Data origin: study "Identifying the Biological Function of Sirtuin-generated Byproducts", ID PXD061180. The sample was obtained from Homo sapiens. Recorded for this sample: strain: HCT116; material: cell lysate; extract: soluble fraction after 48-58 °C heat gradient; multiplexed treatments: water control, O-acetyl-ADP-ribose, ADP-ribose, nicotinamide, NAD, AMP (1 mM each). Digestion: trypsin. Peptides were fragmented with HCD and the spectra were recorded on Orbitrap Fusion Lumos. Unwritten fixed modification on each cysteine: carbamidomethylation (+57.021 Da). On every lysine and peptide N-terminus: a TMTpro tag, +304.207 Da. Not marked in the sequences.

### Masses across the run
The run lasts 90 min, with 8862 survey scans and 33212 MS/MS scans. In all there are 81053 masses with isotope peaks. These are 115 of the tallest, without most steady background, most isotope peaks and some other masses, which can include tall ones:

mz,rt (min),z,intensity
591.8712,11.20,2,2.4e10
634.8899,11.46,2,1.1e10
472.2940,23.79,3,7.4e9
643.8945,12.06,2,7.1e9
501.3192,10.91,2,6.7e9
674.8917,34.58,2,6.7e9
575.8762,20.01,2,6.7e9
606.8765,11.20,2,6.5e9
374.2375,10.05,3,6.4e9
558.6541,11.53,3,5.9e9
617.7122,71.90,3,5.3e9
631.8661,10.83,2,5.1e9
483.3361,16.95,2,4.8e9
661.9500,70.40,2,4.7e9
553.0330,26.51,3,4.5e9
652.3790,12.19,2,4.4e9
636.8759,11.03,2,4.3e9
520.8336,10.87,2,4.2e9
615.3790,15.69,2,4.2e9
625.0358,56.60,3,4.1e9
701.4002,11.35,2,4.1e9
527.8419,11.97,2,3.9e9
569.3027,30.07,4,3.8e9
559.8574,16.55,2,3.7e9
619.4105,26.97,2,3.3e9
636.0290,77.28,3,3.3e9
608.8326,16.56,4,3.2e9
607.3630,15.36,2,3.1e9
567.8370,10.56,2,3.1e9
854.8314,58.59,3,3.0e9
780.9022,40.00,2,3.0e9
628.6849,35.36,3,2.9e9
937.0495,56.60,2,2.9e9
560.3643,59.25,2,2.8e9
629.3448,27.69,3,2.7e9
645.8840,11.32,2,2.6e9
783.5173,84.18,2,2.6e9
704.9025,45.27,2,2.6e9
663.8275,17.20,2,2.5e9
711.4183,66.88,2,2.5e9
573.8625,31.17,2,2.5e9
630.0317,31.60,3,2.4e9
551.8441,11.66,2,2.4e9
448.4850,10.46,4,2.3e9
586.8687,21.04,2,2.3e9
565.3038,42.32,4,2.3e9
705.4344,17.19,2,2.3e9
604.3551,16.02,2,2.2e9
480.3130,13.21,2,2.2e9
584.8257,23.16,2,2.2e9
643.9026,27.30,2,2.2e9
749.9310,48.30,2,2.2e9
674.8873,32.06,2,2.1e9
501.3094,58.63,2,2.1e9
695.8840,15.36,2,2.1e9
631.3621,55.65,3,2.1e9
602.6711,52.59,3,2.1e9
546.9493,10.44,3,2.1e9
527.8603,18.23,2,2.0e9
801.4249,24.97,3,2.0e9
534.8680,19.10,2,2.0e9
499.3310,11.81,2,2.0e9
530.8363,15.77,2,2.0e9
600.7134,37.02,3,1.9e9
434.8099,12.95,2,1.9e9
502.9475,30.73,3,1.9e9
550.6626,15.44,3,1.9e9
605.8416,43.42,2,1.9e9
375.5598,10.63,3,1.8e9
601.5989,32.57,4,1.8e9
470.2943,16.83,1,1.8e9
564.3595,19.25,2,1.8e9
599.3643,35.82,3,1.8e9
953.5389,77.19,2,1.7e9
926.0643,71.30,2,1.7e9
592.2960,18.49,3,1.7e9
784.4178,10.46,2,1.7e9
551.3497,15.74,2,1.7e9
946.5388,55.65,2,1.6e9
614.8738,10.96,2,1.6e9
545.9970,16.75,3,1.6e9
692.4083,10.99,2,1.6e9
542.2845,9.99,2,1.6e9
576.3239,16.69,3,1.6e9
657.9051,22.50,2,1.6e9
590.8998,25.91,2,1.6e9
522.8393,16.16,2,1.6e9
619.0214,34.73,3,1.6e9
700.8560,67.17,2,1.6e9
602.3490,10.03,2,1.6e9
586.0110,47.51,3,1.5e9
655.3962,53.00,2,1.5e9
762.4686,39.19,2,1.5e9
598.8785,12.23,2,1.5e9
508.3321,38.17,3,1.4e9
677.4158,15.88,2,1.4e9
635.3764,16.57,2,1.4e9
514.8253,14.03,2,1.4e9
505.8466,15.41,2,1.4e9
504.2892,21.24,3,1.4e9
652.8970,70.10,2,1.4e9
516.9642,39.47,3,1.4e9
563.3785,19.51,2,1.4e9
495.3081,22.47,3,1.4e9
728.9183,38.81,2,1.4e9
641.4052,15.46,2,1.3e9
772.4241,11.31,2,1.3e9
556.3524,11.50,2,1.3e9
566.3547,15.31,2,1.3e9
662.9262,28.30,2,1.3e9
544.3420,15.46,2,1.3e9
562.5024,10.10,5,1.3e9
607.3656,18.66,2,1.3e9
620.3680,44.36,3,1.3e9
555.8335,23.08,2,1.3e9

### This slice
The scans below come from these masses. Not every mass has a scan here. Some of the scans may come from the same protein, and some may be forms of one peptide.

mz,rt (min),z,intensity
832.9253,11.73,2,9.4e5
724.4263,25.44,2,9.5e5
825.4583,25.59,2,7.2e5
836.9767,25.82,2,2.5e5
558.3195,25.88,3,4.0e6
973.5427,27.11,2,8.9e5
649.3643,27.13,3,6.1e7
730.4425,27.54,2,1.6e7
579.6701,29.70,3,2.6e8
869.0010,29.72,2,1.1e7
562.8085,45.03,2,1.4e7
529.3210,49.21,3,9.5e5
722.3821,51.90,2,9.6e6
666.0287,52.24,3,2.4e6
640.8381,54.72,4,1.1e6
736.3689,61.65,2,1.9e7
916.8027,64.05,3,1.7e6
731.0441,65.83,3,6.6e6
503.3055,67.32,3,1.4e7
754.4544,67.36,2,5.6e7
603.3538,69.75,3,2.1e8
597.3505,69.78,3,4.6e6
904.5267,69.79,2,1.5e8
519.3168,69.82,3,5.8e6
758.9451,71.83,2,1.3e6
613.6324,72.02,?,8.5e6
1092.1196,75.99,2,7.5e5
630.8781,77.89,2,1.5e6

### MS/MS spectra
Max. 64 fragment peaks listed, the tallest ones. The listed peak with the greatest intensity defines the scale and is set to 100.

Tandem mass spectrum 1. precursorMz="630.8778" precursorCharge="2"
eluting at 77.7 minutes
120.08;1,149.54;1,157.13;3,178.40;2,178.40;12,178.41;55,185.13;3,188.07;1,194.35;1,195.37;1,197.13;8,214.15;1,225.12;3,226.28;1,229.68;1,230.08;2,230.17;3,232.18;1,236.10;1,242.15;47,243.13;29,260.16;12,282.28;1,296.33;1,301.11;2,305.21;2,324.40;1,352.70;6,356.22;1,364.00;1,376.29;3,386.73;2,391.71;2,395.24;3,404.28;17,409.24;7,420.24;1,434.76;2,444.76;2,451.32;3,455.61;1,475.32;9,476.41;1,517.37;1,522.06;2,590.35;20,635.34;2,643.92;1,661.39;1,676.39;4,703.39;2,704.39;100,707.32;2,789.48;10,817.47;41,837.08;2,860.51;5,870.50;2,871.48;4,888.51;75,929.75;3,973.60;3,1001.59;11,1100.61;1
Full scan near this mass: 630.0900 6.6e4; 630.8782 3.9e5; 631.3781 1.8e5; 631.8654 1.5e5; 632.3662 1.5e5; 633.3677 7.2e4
Suggested sequence: VADNLAIQL
Assignment confidence: 99%
From: Interleukin enhancer-binding factor 3 (ILF3, Q12906)
Ions assigned: internal LA-28 (157.13), internal LA (185.13), internal DN (230.08), y2-18 (242.15), y2-17 (243.13), y2 (260.16), internal ADN (301.11), cleaved tag (305.21), y3-17 (356.22), a1 (376.29), b1 (404.28), b2 (475.32), b3 (590.35), a4 (676.39), b4 (704.39), a5 (789.48), b5 (817.47), a6 (860.51), b6-18 (870.50), b6-17 (871.48), b6 (888.51), a7 (973.60), b7 (1001.59)

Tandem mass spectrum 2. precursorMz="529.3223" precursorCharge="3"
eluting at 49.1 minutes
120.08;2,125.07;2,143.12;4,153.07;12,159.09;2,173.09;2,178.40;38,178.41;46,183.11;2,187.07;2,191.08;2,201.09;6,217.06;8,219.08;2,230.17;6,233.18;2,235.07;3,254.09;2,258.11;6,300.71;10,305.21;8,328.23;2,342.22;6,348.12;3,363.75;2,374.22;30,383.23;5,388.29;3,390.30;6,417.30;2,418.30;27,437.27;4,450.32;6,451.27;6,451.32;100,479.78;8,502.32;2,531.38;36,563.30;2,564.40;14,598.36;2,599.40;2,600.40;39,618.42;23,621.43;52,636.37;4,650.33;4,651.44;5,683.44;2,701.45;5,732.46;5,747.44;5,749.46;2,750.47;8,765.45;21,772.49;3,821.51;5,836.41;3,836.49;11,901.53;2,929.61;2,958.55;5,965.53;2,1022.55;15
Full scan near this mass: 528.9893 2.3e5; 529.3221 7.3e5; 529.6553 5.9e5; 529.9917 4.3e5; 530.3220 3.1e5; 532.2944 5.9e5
Suggested sequence: ILSM[+15.9949]AEGIK
Assignment confidence: 99%
From: CDKN2A-interacting protein (CDKN2AIP, Q9NXV6)
Ions assigned: internal AE-28 (173.09), internal EG (187.07), internal M[+15.9949]A-28 (191.08), internal AE (201.09), internal SM[+15.9949]-18 (217.06), internal M[+15.9949]A (219.08), internal SM[+15.9949] (235.07), internal AEG (258.11), cleaved tag (305.21), internal M[+15.9949]AE (348.12), a1 (390.30), b1 (418.30), y1 (451.32), b2 (531.38), y2 (564.40), b3-18 (600.40), b3 (618.42), y3 (621.43), b4-64 (701.45), y4-18 (732.46), b4-18 (747.44), y4 (750.47), b4 (765.45), b5-64 (772.49), y5 (821.51), b5 (836.49), b6-64 (901.53), b7-64 (958.55), b6 (965.53), b7 (1022.55)

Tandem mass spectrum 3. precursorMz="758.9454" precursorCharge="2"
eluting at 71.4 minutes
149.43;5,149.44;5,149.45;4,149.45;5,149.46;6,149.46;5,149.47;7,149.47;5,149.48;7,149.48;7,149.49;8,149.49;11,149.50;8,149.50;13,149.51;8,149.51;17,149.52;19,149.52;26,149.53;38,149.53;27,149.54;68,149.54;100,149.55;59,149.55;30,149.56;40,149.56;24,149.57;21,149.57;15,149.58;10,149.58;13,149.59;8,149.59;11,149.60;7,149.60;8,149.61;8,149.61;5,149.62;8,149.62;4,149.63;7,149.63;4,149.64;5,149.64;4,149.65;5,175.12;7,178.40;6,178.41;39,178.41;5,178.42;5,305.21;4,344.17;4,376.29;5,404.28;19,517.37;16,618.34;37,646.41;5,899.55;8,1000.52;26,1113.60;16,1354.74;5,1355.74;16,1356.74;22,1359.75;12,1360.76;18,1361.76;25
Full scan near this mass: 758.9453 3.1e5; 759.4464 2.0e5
Suggested sequence: VLPAVDGSIWR
Assignment confidence: 90%
From: GDP-fucose transporter 1 (SLC35C1, Q96A29)
Ions assigned: y1 (175.12), cleaved tag (305.21), y2-17 (344.17), a1 (376.29), b1 (404.28), b2 (517.37), y5 (618.34), b6 (899.55), y9 (1000.52), y10 (1113.60)

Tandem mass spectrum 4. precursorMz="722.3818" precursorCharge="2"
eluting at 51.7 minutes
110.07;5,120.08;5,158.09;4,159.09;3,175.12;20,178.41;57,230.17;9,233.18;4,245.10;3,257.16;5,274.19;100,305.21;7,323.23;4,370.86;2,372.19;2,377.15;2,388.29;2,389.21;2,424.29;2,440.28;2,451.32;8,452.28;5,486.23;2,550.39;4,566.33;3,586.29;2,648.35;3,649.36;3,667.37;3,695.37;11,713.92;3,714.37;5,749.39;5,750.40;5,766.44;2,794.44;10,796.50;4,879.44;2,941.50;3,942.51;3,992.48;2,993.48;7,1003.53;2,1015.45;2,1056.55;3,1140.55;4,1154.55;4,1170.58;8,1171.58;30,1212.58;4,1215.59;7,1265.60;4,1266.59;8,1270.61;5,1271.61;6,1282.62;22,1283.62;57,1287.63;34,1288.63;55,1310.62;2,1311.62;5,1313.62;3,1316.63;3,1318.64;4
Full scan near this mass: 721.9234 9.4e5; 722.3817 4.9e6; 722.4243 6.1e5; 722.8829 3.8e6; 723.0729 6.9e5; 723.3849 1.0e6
Suggested sequence: FNEVFNDVR
Assignment confidence: 99%
From: F-actin-capping protein subunit alpha-1 (CAPZA1, P52907) (or a close relative)
Ions assigned: imm(F) (120.08), y1-17 (158.09), y1 (175.12), y2-17 (257.16), y2 (274.19), cleaved tag (305.21), y3-17 (372.19), internal FND (377.15), y3 (389.21), a1 (424.29), b1 (452.28), y4-17 (486.23), b2 (566.33), a3 (667.37), b3 (695.37), y6 (749.39), a4 (766.44), b4 (794.44), b5 (941.50), b5+i (942.51), y8 (992.48), b7 (1170.58)

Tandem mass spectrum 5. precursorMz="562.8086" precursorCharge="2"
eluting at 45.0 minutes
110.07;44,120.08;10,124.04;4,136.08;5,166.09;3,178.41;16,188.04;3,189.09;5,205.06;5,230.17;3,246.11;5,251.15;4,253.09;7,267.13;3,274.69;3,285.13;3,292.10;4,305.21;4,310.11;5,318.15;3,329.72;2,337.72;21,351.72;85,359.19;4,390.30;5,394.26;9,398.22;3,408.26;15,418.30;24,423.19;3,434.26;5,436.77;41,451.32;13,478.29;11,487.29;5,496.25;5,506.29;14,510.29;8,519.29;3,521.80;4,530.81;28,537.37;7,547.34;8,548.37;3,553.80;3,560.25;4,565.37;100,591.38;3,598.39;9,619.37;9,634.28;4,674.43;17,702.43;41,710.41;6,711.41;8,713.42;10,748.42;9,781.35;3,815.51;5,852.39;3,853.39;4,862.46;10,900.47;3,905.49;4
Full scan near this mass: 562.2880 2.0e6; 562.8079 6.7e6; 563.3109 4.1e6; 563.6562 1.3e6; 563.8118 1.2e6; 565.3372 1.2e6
Suggested sequence: LFHLGM[+15.9949]S
Assignment confidence: 99%
From: Sulfide:quinone oxidoreductase, mitochondrial (SQOR, Q9Y6N5)
Ions assigned: imm(H) (110.07), imm(F) (120.08), y2-64 (189.09), internal GM[+15.9949] (205.06), y3-64 (246.11), internal HL (251.15), y2 (253.09), internal FH (285.13), y3-18 (292.10), cleaved tag (305.21), y3 (310.11), internal LGM[+15.9949] (318.15), y4-64 (359.19), a1 (390.30), internal FHL (398.22), b4(2+) (408.26), b1 (418.30), y4 (423.19), b5(2+) (436.77), y5-64 (496.25), b6(2+) (510.29), p-64(2+) (530.81), a2 (537.37), p-18(2+) (553.80), y5 (560.25), b2 (565.37), a3 (674.43), b3 (702.43), b4 (815.51)

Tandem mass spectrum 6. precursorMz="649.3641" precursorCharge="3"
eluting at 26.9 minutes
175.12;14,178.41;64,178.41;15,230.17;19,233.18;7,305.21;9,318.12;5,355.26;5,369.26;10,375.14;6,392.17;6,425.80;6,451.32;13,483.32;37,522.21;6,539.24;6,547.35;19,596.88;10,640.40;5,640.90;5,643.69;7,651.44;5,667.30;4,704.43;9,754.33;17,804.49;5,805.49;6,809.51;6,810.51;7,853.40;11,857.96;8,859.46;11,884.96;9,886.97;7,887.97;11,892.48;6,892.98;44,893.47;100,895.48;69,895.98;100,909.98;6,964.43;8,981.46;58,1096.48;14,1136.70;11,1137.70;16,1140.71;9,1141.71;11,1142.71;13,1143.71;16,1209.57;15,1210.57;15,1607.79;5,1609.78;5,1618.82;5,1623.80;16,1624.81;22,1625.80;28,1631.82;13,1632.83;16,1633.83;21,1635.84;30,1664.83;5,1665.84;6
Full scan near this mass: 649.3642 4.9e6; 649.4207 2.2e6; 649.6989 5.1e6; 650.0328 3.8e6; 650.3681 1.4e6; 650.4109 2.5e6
Suggested sequence: KLDQVSQFGCR
Assignment confidence: 99%
From: Protein O-GlcNAcase (OGA, O60502)
Ions assigned: y1 (175.12), cleaved tag (305.21), y2-17 (318.12), b1(2+) (369.26), y3-17 (375.14), y3 (392.17), b2(2+) (425.80), b3(2+) (483.32), y4-17 (522.21), y4 (539.24), b4(2+) (547.35), b5(2+) (596.88), b6(2+) (640.40), b6(2+)+i (640.90), p-17(3+) (643.69), y5 (667.30), b7(2+) (704.43), y6 (754.33), y7 (853.40), y8-17 (964.43), y8 (981.46), y9 (1096.48), y10 (1209.57), y10+i (1210.57)

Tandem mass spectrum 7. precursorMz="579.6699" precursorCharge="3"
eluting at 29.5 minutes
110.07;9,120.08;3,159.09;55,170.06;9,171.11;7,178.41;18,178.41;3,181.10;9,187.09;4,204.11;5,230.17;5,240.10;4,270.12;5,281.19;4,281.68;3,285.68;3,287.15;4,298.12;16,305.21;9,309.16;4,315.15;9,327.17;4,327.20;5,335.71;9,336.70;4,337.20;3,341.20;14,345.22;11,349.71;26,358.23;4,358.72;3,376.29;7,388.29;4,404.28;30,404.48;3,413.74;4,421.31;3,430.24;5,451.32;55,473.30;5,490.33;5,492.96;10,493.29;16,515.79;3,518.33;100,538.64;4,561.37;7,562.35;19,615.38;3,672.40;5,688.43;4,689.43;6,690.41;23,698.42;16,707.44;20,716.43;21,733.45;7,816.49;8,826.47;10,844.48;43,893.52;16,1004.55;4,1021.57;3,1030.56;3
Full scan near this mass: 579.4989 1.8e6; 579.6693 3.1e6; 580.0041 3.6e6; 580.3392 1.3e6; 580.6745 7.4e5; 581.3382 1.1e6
Suggested sequence: VNPTQWQQK
Assignment confidence: 99%
From: Discoidin, CUB and LCCL domain-containing protein 2 (DCBLD2, Q96PD2)
Ions assigned: imm(W) (159.09), y2-17(2+) (281.68), internal QW-28 (287.15), cleaved tag (305.21), internal PTQ-18 (309.16), internal QW (315.15), internal PTQ (327.17), a1 (376.29), b1 (404.28), y1 (451.32), a2 (490.33), b2 (518.33), y2-18 (561.37), y2-17 (562.35), b3 (615.38), a4 (688.43), y3-18 (689.43), y3-17 (690.41), b4-18 (698.42), y3 (707.44), b4 (716.43), a5 (816.49), b5-18 (826.47), b5 (844.48), y4 (893.52), y5-17 (1004.55), y5 (1021.57), b6 (1030.56)

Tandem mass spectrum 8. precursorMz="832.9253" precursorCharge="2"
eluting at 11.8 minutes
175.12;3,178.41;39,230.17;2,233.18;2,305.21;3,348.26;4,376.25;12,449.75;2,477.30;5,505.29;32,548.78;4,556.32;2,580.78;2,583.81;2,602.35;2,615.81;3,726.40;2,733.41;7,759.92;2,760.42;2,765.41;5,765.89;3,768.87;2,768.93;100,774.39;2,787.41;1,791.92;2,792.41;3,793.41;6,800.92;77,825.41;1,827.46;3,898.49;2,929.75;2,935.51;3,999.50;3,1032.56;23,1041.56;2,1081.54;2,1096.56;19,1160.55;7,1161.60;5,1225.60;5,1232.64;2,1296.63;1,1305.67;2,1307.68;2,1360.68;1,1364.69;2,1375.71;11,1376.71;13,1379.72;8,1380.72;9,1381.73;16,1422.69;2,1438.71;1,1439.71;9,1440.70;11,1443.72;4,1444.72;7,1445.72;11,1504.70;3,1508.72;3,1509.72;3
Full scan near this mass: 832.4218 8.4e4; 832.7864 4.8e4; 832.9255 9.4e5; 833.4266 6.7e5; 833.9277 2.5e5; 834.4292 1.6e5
Suggested sequence: AEPPQAM[+15.9949]NALM[+15.9949]R
Assignment confidence: 90%
From: Interleukin enhancer-binding factor 3 (ILF3, Q12906)
Ions assigned: y1 (175.12), cleaved tag (305.21), a1 (348.26), b1 (376.25), a2 (477.30), b2 (505.29), y10-64(2+) (548.78), y5-64 (556.32), y10(2+) (580.78), b3 (602.35), y7-64 (774.39), p-64(2+) (800.92), b5 (827.46), b6 (898.49), y9-64 (999.50), y10-64 (1096.56), y10 (1160.55), y11-64 (1225.60)

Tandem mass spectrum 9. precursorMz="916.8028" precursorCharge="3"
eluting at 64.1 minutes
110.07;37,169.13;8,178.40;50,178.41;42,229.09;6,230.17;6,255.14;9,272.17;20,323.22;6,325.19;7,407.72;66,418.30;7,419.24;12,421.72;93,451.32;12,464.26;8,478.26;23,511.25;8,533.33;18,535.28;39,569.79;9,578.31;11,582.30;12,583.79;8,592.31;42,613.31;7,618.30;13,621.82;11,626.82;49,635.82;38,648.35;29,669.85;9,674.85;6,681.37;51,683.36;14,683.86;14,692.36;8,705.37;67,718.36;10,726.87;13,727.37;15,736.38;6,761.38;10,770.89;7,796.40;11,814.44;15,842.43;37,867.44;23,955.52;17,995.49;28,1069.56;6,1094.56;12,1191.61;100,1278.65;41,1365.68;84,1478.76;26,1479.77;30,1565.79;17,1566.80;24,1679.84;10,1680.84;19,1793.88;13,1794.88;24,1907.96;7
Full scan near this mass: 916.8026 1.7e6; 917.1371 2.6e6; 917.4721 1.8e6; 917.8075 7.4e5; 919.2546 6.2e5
Suggested sequence: LDDGHLNNSLSSPVQADVYFPR
Assignment confidence: 99%
From: Galectin-related protein (LGALSL, Q3ZCW2)
Ions assigned: imm(H) (110.07), internal NN (229.09), y2-17 (255.14), y2 (272.17), internal PVQ (325.19), b1 (418.30), y3 (419.24), b5(2+) (421.72), b6(2+) (478.26), internal PVQAD (511.25), b2 (533.33), b7(2+) (535.28), y4 (582.30), b8-17(2+) (583.79), b8(2+) (592.31), b9-18(2+) (626.82), b9(2+) (635.82), b3 (648.35), y5 (681.37), b10-18(2+) (683.36), b10-18(2+)+i (683.86), b10(2+) (692.36), b4 (705.37), b11-18(2+) (726.87), b11-18(2+)+i (727.37), b12-17(2+) (770.89), y6 (796.40), a5 (814.44), b5 (842.43), y7 (867.44), b6 (955.52), y8 (995.49), b7 (1069.56), y9 (1094.56), y10 (1191.61), y11 (1278.65), y12 (1365.68), y13 (1478.76), y13+i (1479.77), y14 (1565.79), y14+i (1566.80), y15 (1679.84), y15+i (1680.84), y16 (1793.88), y16+i (1794.88)

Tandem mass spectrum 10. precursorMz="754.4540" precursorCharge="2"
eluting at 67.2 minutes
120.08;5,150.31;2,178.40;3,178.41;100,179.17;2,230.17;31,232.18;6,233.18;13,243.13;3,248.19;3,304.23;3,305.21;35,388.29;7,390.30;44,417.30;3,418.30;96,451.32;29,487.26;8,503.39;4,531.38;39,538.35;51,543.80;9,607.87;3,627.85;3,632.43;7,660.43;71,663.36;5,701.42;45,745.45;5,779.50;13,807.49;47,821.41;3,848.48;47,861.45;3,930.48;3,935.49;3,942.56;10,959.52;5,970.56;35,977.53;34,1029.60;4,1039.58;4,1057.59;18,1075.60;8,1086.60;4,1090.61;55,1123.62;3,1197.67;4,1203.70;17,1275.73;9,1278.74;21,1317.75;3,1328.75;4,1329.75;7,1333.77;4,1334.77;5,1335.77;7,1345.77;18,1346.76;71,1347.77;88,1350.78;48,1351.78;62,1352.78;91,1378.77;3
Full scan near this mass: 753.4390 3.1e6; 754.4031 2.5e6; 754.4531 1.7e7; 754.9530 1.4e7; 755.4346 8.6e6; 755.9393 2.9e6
Suggested sequence: ILEFYSK
Assignment confidence: 99%
From: Protein O-GlcNAcase (OGA, O60502)
Ions assigned: imm(F) (120.08), internal LE (243.13), cleaved tag (305.21), a1 (390.30), b1 (418.30), y1 (451.32), a2 (503.39), b2 (531.38), y2 (538.35), a3 (632.43), b3 (660.43), y3 (701.42), p-18(2+) (745.45), a4 (779.50), b4 (807.49), y4 (848.48), a5 (942.56), y5-18 (959.52), b5 (970.56), y5 (977.53), a6 (1029.60), b6-18 (1039.58), b6 (1057.59), y6 (1090.61)

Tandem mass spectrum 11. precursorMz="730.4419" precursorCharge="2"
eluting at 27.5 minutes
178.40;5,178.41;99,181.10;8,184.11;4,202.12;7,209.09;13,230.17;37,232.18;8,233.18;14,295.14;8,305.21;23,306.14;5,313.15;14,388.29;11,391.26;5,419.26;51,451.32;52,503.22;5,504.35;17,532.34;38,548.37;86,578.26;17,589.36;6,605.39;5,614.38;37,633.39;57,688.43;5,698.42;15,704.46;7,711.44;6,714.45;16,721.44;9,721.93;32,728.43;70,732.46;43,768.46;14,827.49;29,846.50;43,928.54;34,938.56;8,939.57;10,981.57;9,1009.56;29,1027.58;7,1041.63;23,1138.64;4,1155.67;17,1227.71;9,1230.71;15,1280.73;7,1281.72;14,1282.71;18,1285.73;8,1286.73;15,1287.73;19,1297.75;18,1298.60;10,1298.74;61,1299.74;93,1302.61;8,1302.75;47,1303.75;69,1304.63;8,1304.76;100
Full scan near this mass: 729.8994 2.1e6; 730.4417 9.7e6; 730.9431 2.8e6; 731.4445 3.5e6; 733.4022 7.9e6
Suggested sequence: NLTVNYK
Assignment confidence: 98%
From: Sulfide:quinone oxidoreductase, mitochondrial (SQOR, Q9Y6N5)
Ions assigned: cleaved tag (305.21), a1 (391.26), b1 (419.26), y1 (451.32), a2 (504.35), b2 (532.34), a3 (605.39), y2 (614.38), b3 (633.39), a4 (704.46), b4-18 (714.45), p-18(2+) (721.44), p-17(2+) (721.93), y3 (728.43), b4 (732.46), y4 (827.49), b5 (846.50), y5 (928.54), a6 (981.57), b6 (1009.56), y6 (1041.63)

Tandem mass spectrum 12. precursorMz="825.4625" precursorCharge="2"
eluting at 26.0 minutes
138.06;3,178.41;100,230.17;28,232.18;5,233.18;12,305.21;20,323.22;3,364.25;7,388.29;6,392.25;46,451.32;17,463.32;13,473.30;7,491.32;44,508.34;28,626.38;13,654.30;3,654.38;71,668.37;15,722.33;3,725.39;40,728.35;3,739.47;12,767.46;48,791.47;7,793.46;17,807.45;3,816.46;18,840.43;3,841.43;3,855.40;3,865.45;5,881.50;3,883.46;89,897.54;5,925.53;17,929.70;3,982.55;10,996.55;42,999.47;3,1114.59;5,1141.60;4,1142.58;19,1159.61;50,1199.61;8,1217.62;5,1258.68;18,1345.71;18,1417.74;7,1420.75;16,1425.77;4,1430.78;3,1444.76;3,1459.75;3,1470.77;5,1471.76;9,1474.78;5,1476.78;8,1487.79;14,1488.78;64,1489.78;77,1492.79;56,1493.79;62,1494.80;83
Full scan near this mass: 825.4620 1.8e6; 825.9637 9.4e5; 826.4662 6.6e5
Suggested sequence: SVYLGTGCGK
Assignment confidence: 99%
From: CDKN2A-interacting protein (CDKN2AIP, Q9NXV6)
Ions assigned: cleaved tag (305.21), a1 (364.25), b1 (392.25), y1 (451.32), a2 (463.32), b2-18 (473.30), b2 (491.32), y2 (508.34), a3 (626.38), b3 (654.38), y3 (668.37), y4 (725.39), a4 (739.47), b4 (767.46), p-18(2+) (816.46), y6-18 (865.45), y6 (883.46), a6 (897.54), b6 (925.53), b7 (982.55), y7 (996.55), a8 (1114.59), y8-18 (1141.60), b8 (1142.58), y8 (1159.61), b9 (1199.61), y9 (1258.68)

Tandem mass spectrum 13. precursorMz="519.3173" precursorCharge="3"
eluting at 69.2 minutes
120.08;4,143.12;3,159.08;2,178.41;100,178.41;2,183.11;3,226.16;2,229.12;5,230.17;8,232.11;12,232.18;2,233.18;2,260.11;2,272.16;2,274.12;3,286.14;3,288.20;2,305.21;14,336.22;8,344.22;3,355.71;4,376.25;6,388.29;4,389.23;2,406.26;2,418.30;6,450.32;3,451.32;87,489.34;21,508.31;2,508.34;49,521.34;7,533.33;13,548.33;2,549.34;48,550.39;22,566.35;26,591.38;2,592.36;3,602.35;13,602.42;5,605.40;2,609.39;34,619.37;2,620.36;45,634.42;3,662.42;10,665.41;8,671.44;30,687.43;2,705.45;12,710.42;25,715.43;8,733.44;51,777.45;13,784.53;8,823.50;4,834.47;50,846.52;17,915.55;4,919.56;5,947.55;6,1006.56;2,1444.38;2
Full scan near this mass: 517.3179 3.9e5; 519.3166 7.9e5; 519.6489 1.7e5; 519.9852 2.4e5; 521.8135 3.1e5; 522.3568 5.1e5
Suggested sequence: LDSIICVK
Assignment confidence: 99%
From: Suppressor of cytokine signaling 2 (SOCS2, O14508)
Ions assigned: y1(2+) (226.16), cleaved tag (305.21), y3(2+) (355.71), b1 (418.30), y1 (451.32), b2 (533.33), y2 (550.39), a3 (592.36), b3-18 (602.35), b3 (620.36), a4 (705.45), y3 (710.42), b4-18 (715.43), b4 (733.44), y4 (823.50), b5 (846.52), y5-17 (919.56), b6 (1006.56)

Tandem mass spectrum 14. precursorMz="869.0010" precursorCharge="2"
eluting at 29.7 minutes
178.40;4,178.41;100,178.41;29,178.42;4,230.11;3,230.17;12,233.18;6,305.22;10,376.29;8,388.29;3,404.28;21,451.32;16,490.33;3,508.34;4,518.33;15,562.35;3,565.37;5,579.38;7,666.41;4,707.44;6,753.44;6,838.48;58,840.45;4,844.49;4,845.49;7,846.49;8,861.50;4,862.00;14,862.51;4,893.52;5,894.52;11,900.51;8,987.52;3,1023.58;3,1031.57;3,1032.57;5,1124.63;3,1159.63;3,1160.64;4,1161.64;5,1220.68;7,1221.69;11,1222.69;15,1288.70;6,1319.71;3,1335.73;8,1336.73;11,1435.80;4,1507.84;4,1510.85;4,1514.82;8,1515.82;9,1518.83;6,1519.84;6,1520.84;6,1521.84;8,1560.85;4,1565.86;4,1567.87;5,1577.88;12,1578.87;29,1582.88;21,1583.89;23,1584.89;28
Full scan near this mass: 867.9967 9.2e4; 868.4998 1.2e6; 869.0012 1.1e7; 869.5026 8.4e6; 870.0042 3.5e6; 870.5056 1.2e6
The same neutral mass as scan 7, in a different charge state and at about the same time. Shared peaks include scan 7's b1, b2, b5, y1, y3 and y4.
Suggested sequence: VNPTQWQQK
Assignment confidence: 90%
From: Discoidin, CUB and LCCL domain-containing protein 2 (DCBLD2, Q96PD2)
Ions assigned: cleaved tag (305.22), a1 (376.29), b1 (404.28), y1 (451.32), a2 (490.33), b2 (518.33), y2-17 (562.35), y2 (579.38), y3 (707.44), b5 (844.49), y4 (893.52)

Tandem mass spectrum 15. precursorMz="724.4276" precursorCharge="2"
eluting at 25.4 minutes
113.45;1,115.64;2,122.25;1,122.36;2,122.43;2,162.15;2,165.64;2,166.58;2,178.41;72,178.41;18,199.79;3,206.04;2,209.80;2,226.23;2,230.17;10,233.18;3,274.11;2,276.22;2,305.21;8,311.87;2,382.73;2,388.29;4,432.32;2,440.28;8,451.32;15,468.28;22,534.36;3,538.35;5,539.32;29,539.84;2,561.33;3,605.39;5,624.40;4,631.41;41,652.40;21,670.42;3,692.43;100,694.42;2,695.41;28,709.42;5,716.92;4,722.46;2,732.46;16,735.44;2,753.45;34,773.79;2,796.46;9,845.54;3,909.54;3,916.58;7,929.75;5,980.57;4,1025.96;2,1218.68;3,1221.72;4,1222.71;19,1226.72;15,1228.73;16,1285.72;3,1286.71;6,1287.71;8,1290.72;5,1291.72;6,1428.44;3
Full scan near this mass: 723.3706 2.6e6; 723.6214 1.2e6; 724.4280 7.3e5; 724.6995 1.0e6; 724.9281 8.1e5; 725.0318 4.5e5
Suggested sequence: YAITPM[+15.9949]K
Assignment confidence: 98%
From: Interleukin enhancer-binding factor 3 (ILF3, Q12906)
Ions assigned: cleaved tag (305.21), a1 (440.28), y1 (451.32), b1 (468.28), y2-64 (534.36), b2 (539.32), a3 (624.40), y3-64 (631.41), b3 (652.40), p-64(2+) (692.43), y3 (695.41), y4-64 (732.46), b4-18 (735.44), b4 (753.45), y4 (796.46), y5-64 (845.54), y5 (909.54), y6-64 (916.58), y6 (980.57)

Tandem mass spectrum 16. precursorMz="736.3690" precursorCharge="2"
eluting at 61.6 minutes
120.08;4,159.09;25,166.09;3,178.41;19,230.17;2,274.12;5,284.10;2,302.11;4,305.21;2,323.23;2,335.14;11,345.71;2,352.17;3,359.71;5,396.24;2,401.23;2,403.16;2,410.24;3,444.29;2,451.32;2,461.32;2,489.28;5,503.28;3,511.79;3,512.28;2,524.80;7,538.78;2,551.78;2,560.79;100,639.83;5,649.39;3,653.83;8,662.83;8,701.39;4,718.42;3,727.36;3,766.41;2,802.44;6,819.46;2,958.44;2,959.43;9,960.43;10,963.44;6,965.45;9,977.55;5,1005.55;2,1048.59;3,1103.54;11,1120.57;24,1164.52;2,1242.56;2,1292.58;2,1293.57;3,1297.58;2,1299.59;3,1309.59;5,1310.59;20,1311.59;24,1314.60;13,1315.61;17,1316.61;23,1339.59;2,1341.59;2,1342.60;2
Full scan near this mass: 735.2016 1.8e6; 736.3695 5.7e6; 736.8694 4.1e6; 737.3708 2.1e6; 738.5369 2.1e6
Suggested sequence: RQETWDWF
Assignment confidence: 99%
From: CD44 antigen (CD44, P16070)
Ions assigned: imm(F) (120.08), imm(W) (159.09), y1 (166.09), internal WD-28 (274.12), internal WD (302.11), cleaved tag (305.21), y2 (352.17), b4-18(2+) (401.23), internal TWD (403.16), b4(2+) (410.24), b1 (461.32), b5(2+) (503.28), b6-18(2+) (551.78), b6(2+) (560.79), b7(2+) (653.83), b3-17 (701.39), b3 (718.42), p-18(2+) (727.36), b4-17 (802.44), b4 (819.46), a5 (977.55), b5 (1005.55), b6-17 (1103.54), b6 (1120.57)

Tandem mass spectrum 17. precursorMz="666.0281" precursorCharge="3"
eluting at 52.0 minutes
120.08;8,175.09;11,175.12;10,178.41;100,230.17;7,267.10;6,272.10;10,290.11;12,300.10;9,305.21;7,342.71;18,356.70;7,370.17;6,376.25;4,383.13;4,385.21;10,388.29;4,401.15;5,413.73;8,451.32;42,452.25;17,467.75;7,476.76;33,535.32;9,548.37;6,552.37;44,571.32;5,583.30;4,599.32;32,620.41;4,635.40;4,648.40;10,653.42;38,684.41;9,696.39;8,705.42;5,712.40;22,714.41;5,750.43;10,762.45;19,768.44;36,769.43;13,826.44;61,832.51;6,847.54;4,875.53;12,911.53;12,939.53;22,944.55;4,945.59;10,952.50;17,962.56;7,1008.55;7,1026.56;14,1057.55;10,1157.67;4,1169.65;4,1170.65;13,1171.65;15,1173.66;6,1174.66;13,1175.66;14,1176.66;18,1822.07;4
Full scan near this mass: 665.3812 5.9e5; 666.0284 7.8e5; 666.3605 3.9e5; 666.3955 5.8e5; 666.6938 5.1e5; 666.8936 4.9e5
Suggested sequence: M[+15.9949]FIGGLSW[+15.9949]DTTK
Assignment confidence: 90%
From: Heterogeneous nuclear ribonucleoprotein D0 (HNRNPD, Q14103)
Ions assigned: imm(F) (120.08), internal SW[+15.9949]-18 (272.10), internal SW[+15.9949] (290.11), cleaved tag (305.21), y1 (451.32), b1 (452.25), y5-18(2+) (476.76), b2-64 (535.32), y2 (552.37), a2 (571.32), b2 (599.32), y3-18 (635.40), b3-64 (648.40), y3 (653.42), a3 (684.41), b4-64 (705.42), b3 (712.40), y4-18 (750.43), b5-64 (762.45), y4 (768.44), b4 (769.43), b5 (826.44), b6-64 (875.53), a6 (911.53), b6 (939.53), y5-18 (952.50), b7-64 (962.56), b7-18 (1008.55), b7 (1026.56), y6 (1057.55)

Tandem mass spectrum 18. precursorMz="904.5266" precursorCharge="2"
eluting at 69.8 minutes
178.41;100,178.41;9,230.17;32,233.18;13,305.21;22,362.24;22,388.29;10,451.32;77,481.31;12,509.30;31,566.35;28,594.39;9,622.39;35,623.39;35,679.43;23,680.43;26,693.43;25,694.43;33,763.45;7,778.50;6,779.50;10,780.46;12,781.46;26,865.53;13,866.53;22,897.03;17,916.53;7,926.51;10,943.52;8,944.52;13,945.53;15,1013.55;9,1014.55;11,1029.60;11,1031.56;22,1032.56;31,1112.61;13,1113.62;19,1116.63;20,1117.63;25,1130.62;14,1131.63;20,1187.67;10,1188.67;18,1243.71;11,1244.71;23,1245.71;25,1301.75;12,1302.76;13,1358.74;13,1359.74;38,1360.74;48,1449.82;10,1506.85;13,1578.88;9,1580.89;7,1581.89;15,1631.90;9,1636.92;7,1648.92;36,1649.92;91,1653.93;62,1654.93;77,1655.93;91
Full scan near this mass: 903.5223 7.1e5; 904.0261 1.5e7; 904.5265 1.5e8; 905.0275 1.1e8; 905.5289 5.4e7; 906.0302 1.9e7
Suggested sequence: GFLASYSVIDK
Assignment confidence: 99%
From: Discoidin, CUB and LCCL domain-containing protein 2 (DCBLD2, Q96PD2)
Ions assigned: cleaved tag (305.21), b1 (362.24), y1 (451.32), a2 (481.31), b2 (509.30), y2 (566.35), a3 (594.39), b3 (622.39), y3 (679.43), b4 (693.43), y4 (778.50), b5 (780.46), y5 (865.53), b6 (943.52)

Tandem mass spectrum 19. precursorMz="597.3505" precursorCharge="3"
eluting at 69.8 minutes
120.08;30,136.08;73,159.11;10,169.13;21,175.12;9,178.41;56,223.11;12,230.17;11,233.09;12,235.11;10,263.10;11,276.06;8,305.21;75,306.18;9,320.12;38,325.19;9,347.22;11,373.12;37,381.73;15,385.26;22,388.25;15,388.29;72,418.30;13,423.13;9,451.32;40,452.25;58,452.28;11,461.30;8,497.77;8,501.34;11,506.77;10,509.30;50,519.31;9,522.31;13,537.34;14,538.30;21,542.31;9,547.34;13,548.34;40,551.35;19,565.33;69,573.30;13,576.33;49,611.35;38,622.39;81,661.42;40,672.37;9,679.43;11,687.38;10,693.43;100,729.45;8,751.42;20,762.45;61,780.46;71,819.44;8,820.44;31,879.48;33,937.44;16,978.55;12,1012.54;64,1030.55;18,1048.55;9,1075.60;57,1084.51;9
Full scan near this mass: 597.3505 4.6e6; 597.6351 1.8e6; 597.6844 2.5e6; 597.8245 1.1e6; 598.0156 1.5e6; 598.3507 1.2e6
Suggested sequence: unknown

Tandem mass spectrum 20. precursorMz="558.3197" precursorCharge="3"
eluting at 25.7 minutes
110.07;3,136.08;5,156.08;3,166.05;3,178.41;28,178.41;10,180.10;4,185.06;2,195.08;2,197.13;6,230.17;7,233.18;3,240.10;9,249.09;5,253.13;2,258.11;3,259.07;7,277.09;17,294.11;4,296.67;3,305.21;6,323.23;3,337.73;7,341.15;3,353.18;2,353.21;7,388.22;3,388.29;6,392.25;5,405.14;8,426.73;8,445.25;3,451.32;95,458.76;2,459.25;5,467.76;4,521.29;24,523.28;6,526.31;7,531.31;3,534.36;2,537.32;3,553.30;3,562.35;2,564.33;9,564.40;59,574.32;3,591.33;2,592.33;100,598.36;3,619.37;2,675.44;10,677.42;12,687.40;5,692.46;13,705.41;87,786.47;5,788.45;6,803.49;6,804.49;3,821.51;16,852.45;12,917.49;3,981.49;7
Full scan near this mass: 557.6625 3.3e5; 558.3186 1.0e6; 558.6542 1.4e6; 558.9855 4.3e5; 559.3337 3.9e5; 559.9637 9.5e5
Suggested sequence: SEAIM[+15.9949]EQLK
Assignment confidence: 99%
From: Inhibitor of nuclear factor kappa-B kinase-interacting protein (IKBIP, Q70UQ0)
Ions assigned: internal EQ-18 (240.10), internal M[+15.9949]E-28 (249.09), internal EQ (258.11), internal M[+15.9949]E-18 (259.07), internal M[+15.9949]E (277.09), cleaved tag (305.21), b1 (392.25), internal M[+15.9949]EQ (405.14), y1 (451.32), b2 (521.29), a3 (564.33), y2 (564.40), b3-18 (574.32), b3 (592.33), y3-17 (675.44), a4 (677.42), b4-18 (687.40), y3 (692.46), b4 (705.41), b5-64 (788.45), y4-18 (803.49), y4 (821.51), b5 (852.45), b6-64 (917.49), b6 (981.49)

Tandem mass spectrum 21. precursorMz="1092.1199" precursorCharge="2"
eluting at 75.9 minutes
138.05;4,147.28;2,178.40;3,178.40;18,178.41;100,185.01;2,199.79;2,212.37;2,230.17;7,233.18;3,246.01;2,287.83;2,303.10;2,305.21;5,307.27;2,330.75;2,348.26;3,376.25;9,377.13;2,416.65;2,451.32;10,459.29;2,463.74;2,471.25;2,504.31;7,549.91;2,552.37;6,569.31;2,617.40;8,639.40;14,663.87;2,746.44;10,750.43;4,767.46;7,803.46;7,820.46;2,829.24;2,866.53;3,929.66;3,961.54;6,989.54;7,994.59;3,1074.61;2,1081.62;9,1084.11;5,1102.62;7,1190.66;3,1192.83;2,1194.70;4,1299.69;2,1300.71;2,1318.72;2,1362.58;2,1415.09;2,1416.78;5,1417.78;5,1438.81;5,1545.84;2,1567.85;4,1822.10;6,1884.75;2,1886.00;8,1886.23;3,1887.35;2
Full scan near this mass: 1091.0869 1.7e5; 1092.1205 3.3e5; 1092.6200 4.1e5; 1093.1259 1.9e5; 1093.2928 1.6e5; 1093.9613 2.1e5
Suggested sequence: AQLEGWLSQVQSTK
Assignment confidence: 99%
From: Protein MEMO1 (MEMO1, Q9Y316)
Ions assigned: cleaved tag (305.21), a1 (348.26), b1 (376.25), y1 (451.32), b2 (504.31), y2 (552.37), b3 (617.40), y3 (639.40), b4 (746.44), y4-17 (750.43), y4 (767.46), b5 (803.46), y5 (866.53), a6 (961.54), b6 (989.54), y6 (994.59), y7 (1081.62), b7 (1102.62), y8 (1194.70), b9-18 (1299.69), b9-18+i (1300.71), b10 (1416.78), b10+i (1417.78)

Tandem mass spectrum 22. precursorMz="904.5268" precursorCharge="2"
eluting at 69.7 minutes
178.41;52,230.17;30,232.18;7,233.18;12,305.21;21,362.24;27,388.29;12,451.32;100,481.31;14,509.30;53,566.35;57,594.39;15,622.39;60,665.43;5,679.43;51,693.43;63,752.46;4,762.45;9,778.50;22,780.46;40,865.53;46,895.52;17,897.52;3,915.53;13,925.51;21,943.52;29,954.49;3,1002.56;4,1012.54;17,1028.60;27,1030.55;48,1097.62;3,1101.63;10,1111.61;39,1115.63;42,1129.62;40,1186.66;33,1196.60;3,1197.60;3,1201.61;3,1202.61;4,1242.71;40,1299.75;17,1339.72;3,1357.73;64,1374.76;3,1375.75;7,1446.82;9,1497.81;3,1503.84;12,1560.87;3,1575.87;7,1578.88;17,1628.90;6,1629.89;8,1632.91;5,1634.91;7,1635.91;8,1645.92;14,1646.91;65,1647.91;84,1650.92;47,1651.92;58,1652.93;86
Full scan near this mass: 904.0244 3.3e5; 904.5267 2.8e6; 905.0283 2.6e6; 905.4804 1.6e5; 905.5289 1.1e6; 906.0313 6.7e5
The same precursor as scan 18 and at about the same time. Recurring here: scan 18's b4, b5, b6, y1, y2, y3, y4 and y5.
Suggested sequence: GFLASYSVIDK
Assignment confidence: 99%
From: Discoidin, CUB and LCCL domain-containing protein 2 (DCBLD2, Q96PD2)
Ions assigned: cleaved tag (305.21), b1 (362.24), y1 (451.32), a2 (481.31), b2 (509.30), y2 (566.35), a3 (594.39), b3 (622.39), a4 (665.43), y3 (679.43), b4 (693.43), a5 (752.46), b5-18 (762.45), y4 (778.50), b5 (780.46), y5 (865.53), p-18(2+) (895.52), a6 (915.53), b6-18 (925.51), b6 (943.52), a7 (1002.56), b7-18 (1012.54), y6 (1028.60), b7 (1030.55), y7-18 (1097.62), a8 (1101.63), b8-18 (1111.61), y7 (1115.63), b8 (1129.62), y8 (1186.66), b9 (1242.71), y9 (1299.75), b10-18 (1339.72), b10 (1357.73), y10 (1446.82)

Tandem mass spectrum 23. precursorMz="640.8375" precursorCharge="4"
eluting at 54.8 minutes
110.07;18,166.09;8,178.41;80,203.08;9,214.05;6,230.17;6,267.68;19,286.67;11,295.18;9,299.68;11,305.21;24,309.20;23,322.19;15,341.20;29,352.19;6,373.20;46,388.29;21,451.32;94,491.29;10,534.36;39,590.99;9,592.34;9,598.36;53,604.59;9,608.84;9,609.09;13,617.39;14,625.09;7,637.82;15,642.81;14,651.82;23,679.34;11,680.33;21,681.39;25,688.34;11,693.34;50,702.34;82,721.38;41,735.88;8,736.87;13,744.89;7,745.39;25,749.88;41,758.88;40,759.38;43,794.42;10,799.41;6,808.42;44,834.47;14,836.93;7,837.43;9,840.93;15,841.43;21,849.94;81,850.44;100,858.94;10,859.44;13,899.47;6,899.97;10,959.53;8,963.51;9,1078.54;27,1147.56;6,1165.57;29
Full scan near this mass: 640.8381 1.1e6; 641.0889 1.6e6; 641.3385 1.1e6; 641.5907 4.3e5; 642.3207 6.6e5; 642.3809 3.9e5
Suggested sequence: WTEIEDSHTLVTVM[+15.9949]M[+15.9949]K
Assignment confidence: 99%
From: FAST kinase domain-containing protein 4 (TBRG4, Q969Z0)
Ions assigned: imm(H) (110.07), y2-64(2+) (267.68), y2(2+) (299.68), cleaved tag (305.21), y3-64(2+) (341.20), y3(2+) (373.20), y1 (451.32), b1 (491.29), y2-64 (534.36), b2 (592.34), y2 (598.36), b8-18(2+) (642.81), b8(2+) (651.82), y3-64 (681.39), b9-18(2+) (693.34), b9(2+) (702.34), b3 (721.38), y3 (745.39), b10-18(2+) (749.88), b10(2+) (758.88), b10(2+)+i (759.38), y11(2+) (799.41), b11(2+) (808.42), b4 (834.47), b12-18(2+) (849.94), b12-18(2+)+i (850.44), b12(2+) (858.94), b12(2+)+i (859.44), b13-18(2+) (899.47), b13-18(2+)+i (899.97), b5 (963.51), b6 (1078.54), b7-18 (1147.56), b7 (1165.57)

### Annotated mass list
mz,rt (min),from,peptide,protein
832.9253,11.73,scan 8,AEPPQAM[+15.9949]NALM[+15.9949]R,ILF3
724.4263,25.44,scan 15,YAITPM[+15.9949]K,ILF3
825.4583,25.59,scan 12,SVYLGTGCGK,CDKN2AIP
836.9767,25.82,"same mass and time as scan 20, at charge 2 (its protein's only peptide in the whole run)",SEAIM[+15.9949]EQLK,IKBIP (rests on one peptide)
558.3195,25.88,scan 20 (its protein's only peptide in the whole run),SEAIM[+15.9949]EQLK,IKBIP (rests on one peptide)
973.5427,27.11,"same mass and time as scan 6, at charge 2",KLDQVSQFGCR,OGA
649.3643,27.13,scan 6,KLDQVSQFGCR,OGA
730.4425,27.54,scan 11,NLTVNYK,SQOR
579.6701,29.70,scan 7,VNPTQWQQK,DCBLD2
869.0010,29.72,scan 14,VNPTQWQQK,DCBLD2
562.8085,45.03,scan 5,LFHLGM[+15.9949]S,SQOR
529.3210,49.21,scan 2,ILSM[+15.9949]AEGIK,CDKN2AIP
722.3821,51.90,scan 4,FNEVFNDVR,CAPZA1 (or a close relative)
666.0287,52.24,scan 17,M[+15.9949]FIGGLSW[+15.9949]DTTK,HNRNPD
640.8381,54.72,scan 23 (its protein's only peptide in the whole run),WTEIEDSHTLVTVM[+15.9949]M[+15.9949]K,TBRG4 (rests on one peptide)
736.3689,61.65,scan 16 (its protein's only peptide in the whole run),RQETWDWF,CD44 (rests on one peptide)
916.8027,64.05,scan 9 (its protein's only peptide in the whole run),LDDGHLNNSLSSPVQADVYFPR,LGALSL (rests on one peptide)
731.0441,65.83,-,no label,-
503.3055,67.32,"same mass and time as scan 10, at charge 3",ILEFYSK,OGA
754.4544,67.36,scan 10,ILEFYSK,OGA
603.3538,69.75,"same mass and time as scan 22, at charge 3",GFLASYSVIDK,DCBLD2
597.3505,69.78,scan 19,no label,-
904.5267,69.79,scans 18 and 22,GFLASYSVIDK,DCBLD2
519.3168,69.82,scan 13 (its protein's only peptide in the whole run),LDSIICVK,SOCS2 (rests on one peptide)
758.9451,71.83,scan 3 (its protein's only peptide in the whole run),VLPAVDGSIWR,SLC35C1 (rests on one peptide)
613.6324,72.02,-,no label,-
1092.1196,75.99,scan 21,AQLEGWLSQVQSTK,MEMO1
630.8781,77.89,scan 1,VADNLAIQL,ILF3

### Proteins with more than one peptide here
- Scans 1, 8 and 15: 3 peptides of Interleukin enhancer-binding factor 3 (ILF3, Q12906). These scans cover residues 128-136, 365-371 and 397-408 of its 894 residues.
- Scans 2 and 12: 2 peptides of CDKN2A-interacting protein (CDKN2AIP, Q9NXV6). These scans cover residues 100-108 and 509-518 of its 580 residues.
- Scans 5 and 11: 2 peptides of Sulfide:quinone oxidoreductase, mitochondrial (SQOR, Q9Y6N5). These scans cover residues 254-260 and 444-450 of its 450 residues.
- Scans 6 and 10: 2 peptides of Protein O-GlcNAcase (OGA, O60502). These scans cover residues 157-167 and 887-893 of its 916 residues.
- Scans 7, 14, 18 and 22: 2 peptides of Discoidin, CUB and LCCL domain-containing protein 2 (DCBLD2, Q96PD2). These scans cover residues 179-189 and 431-439 of its 775 residues.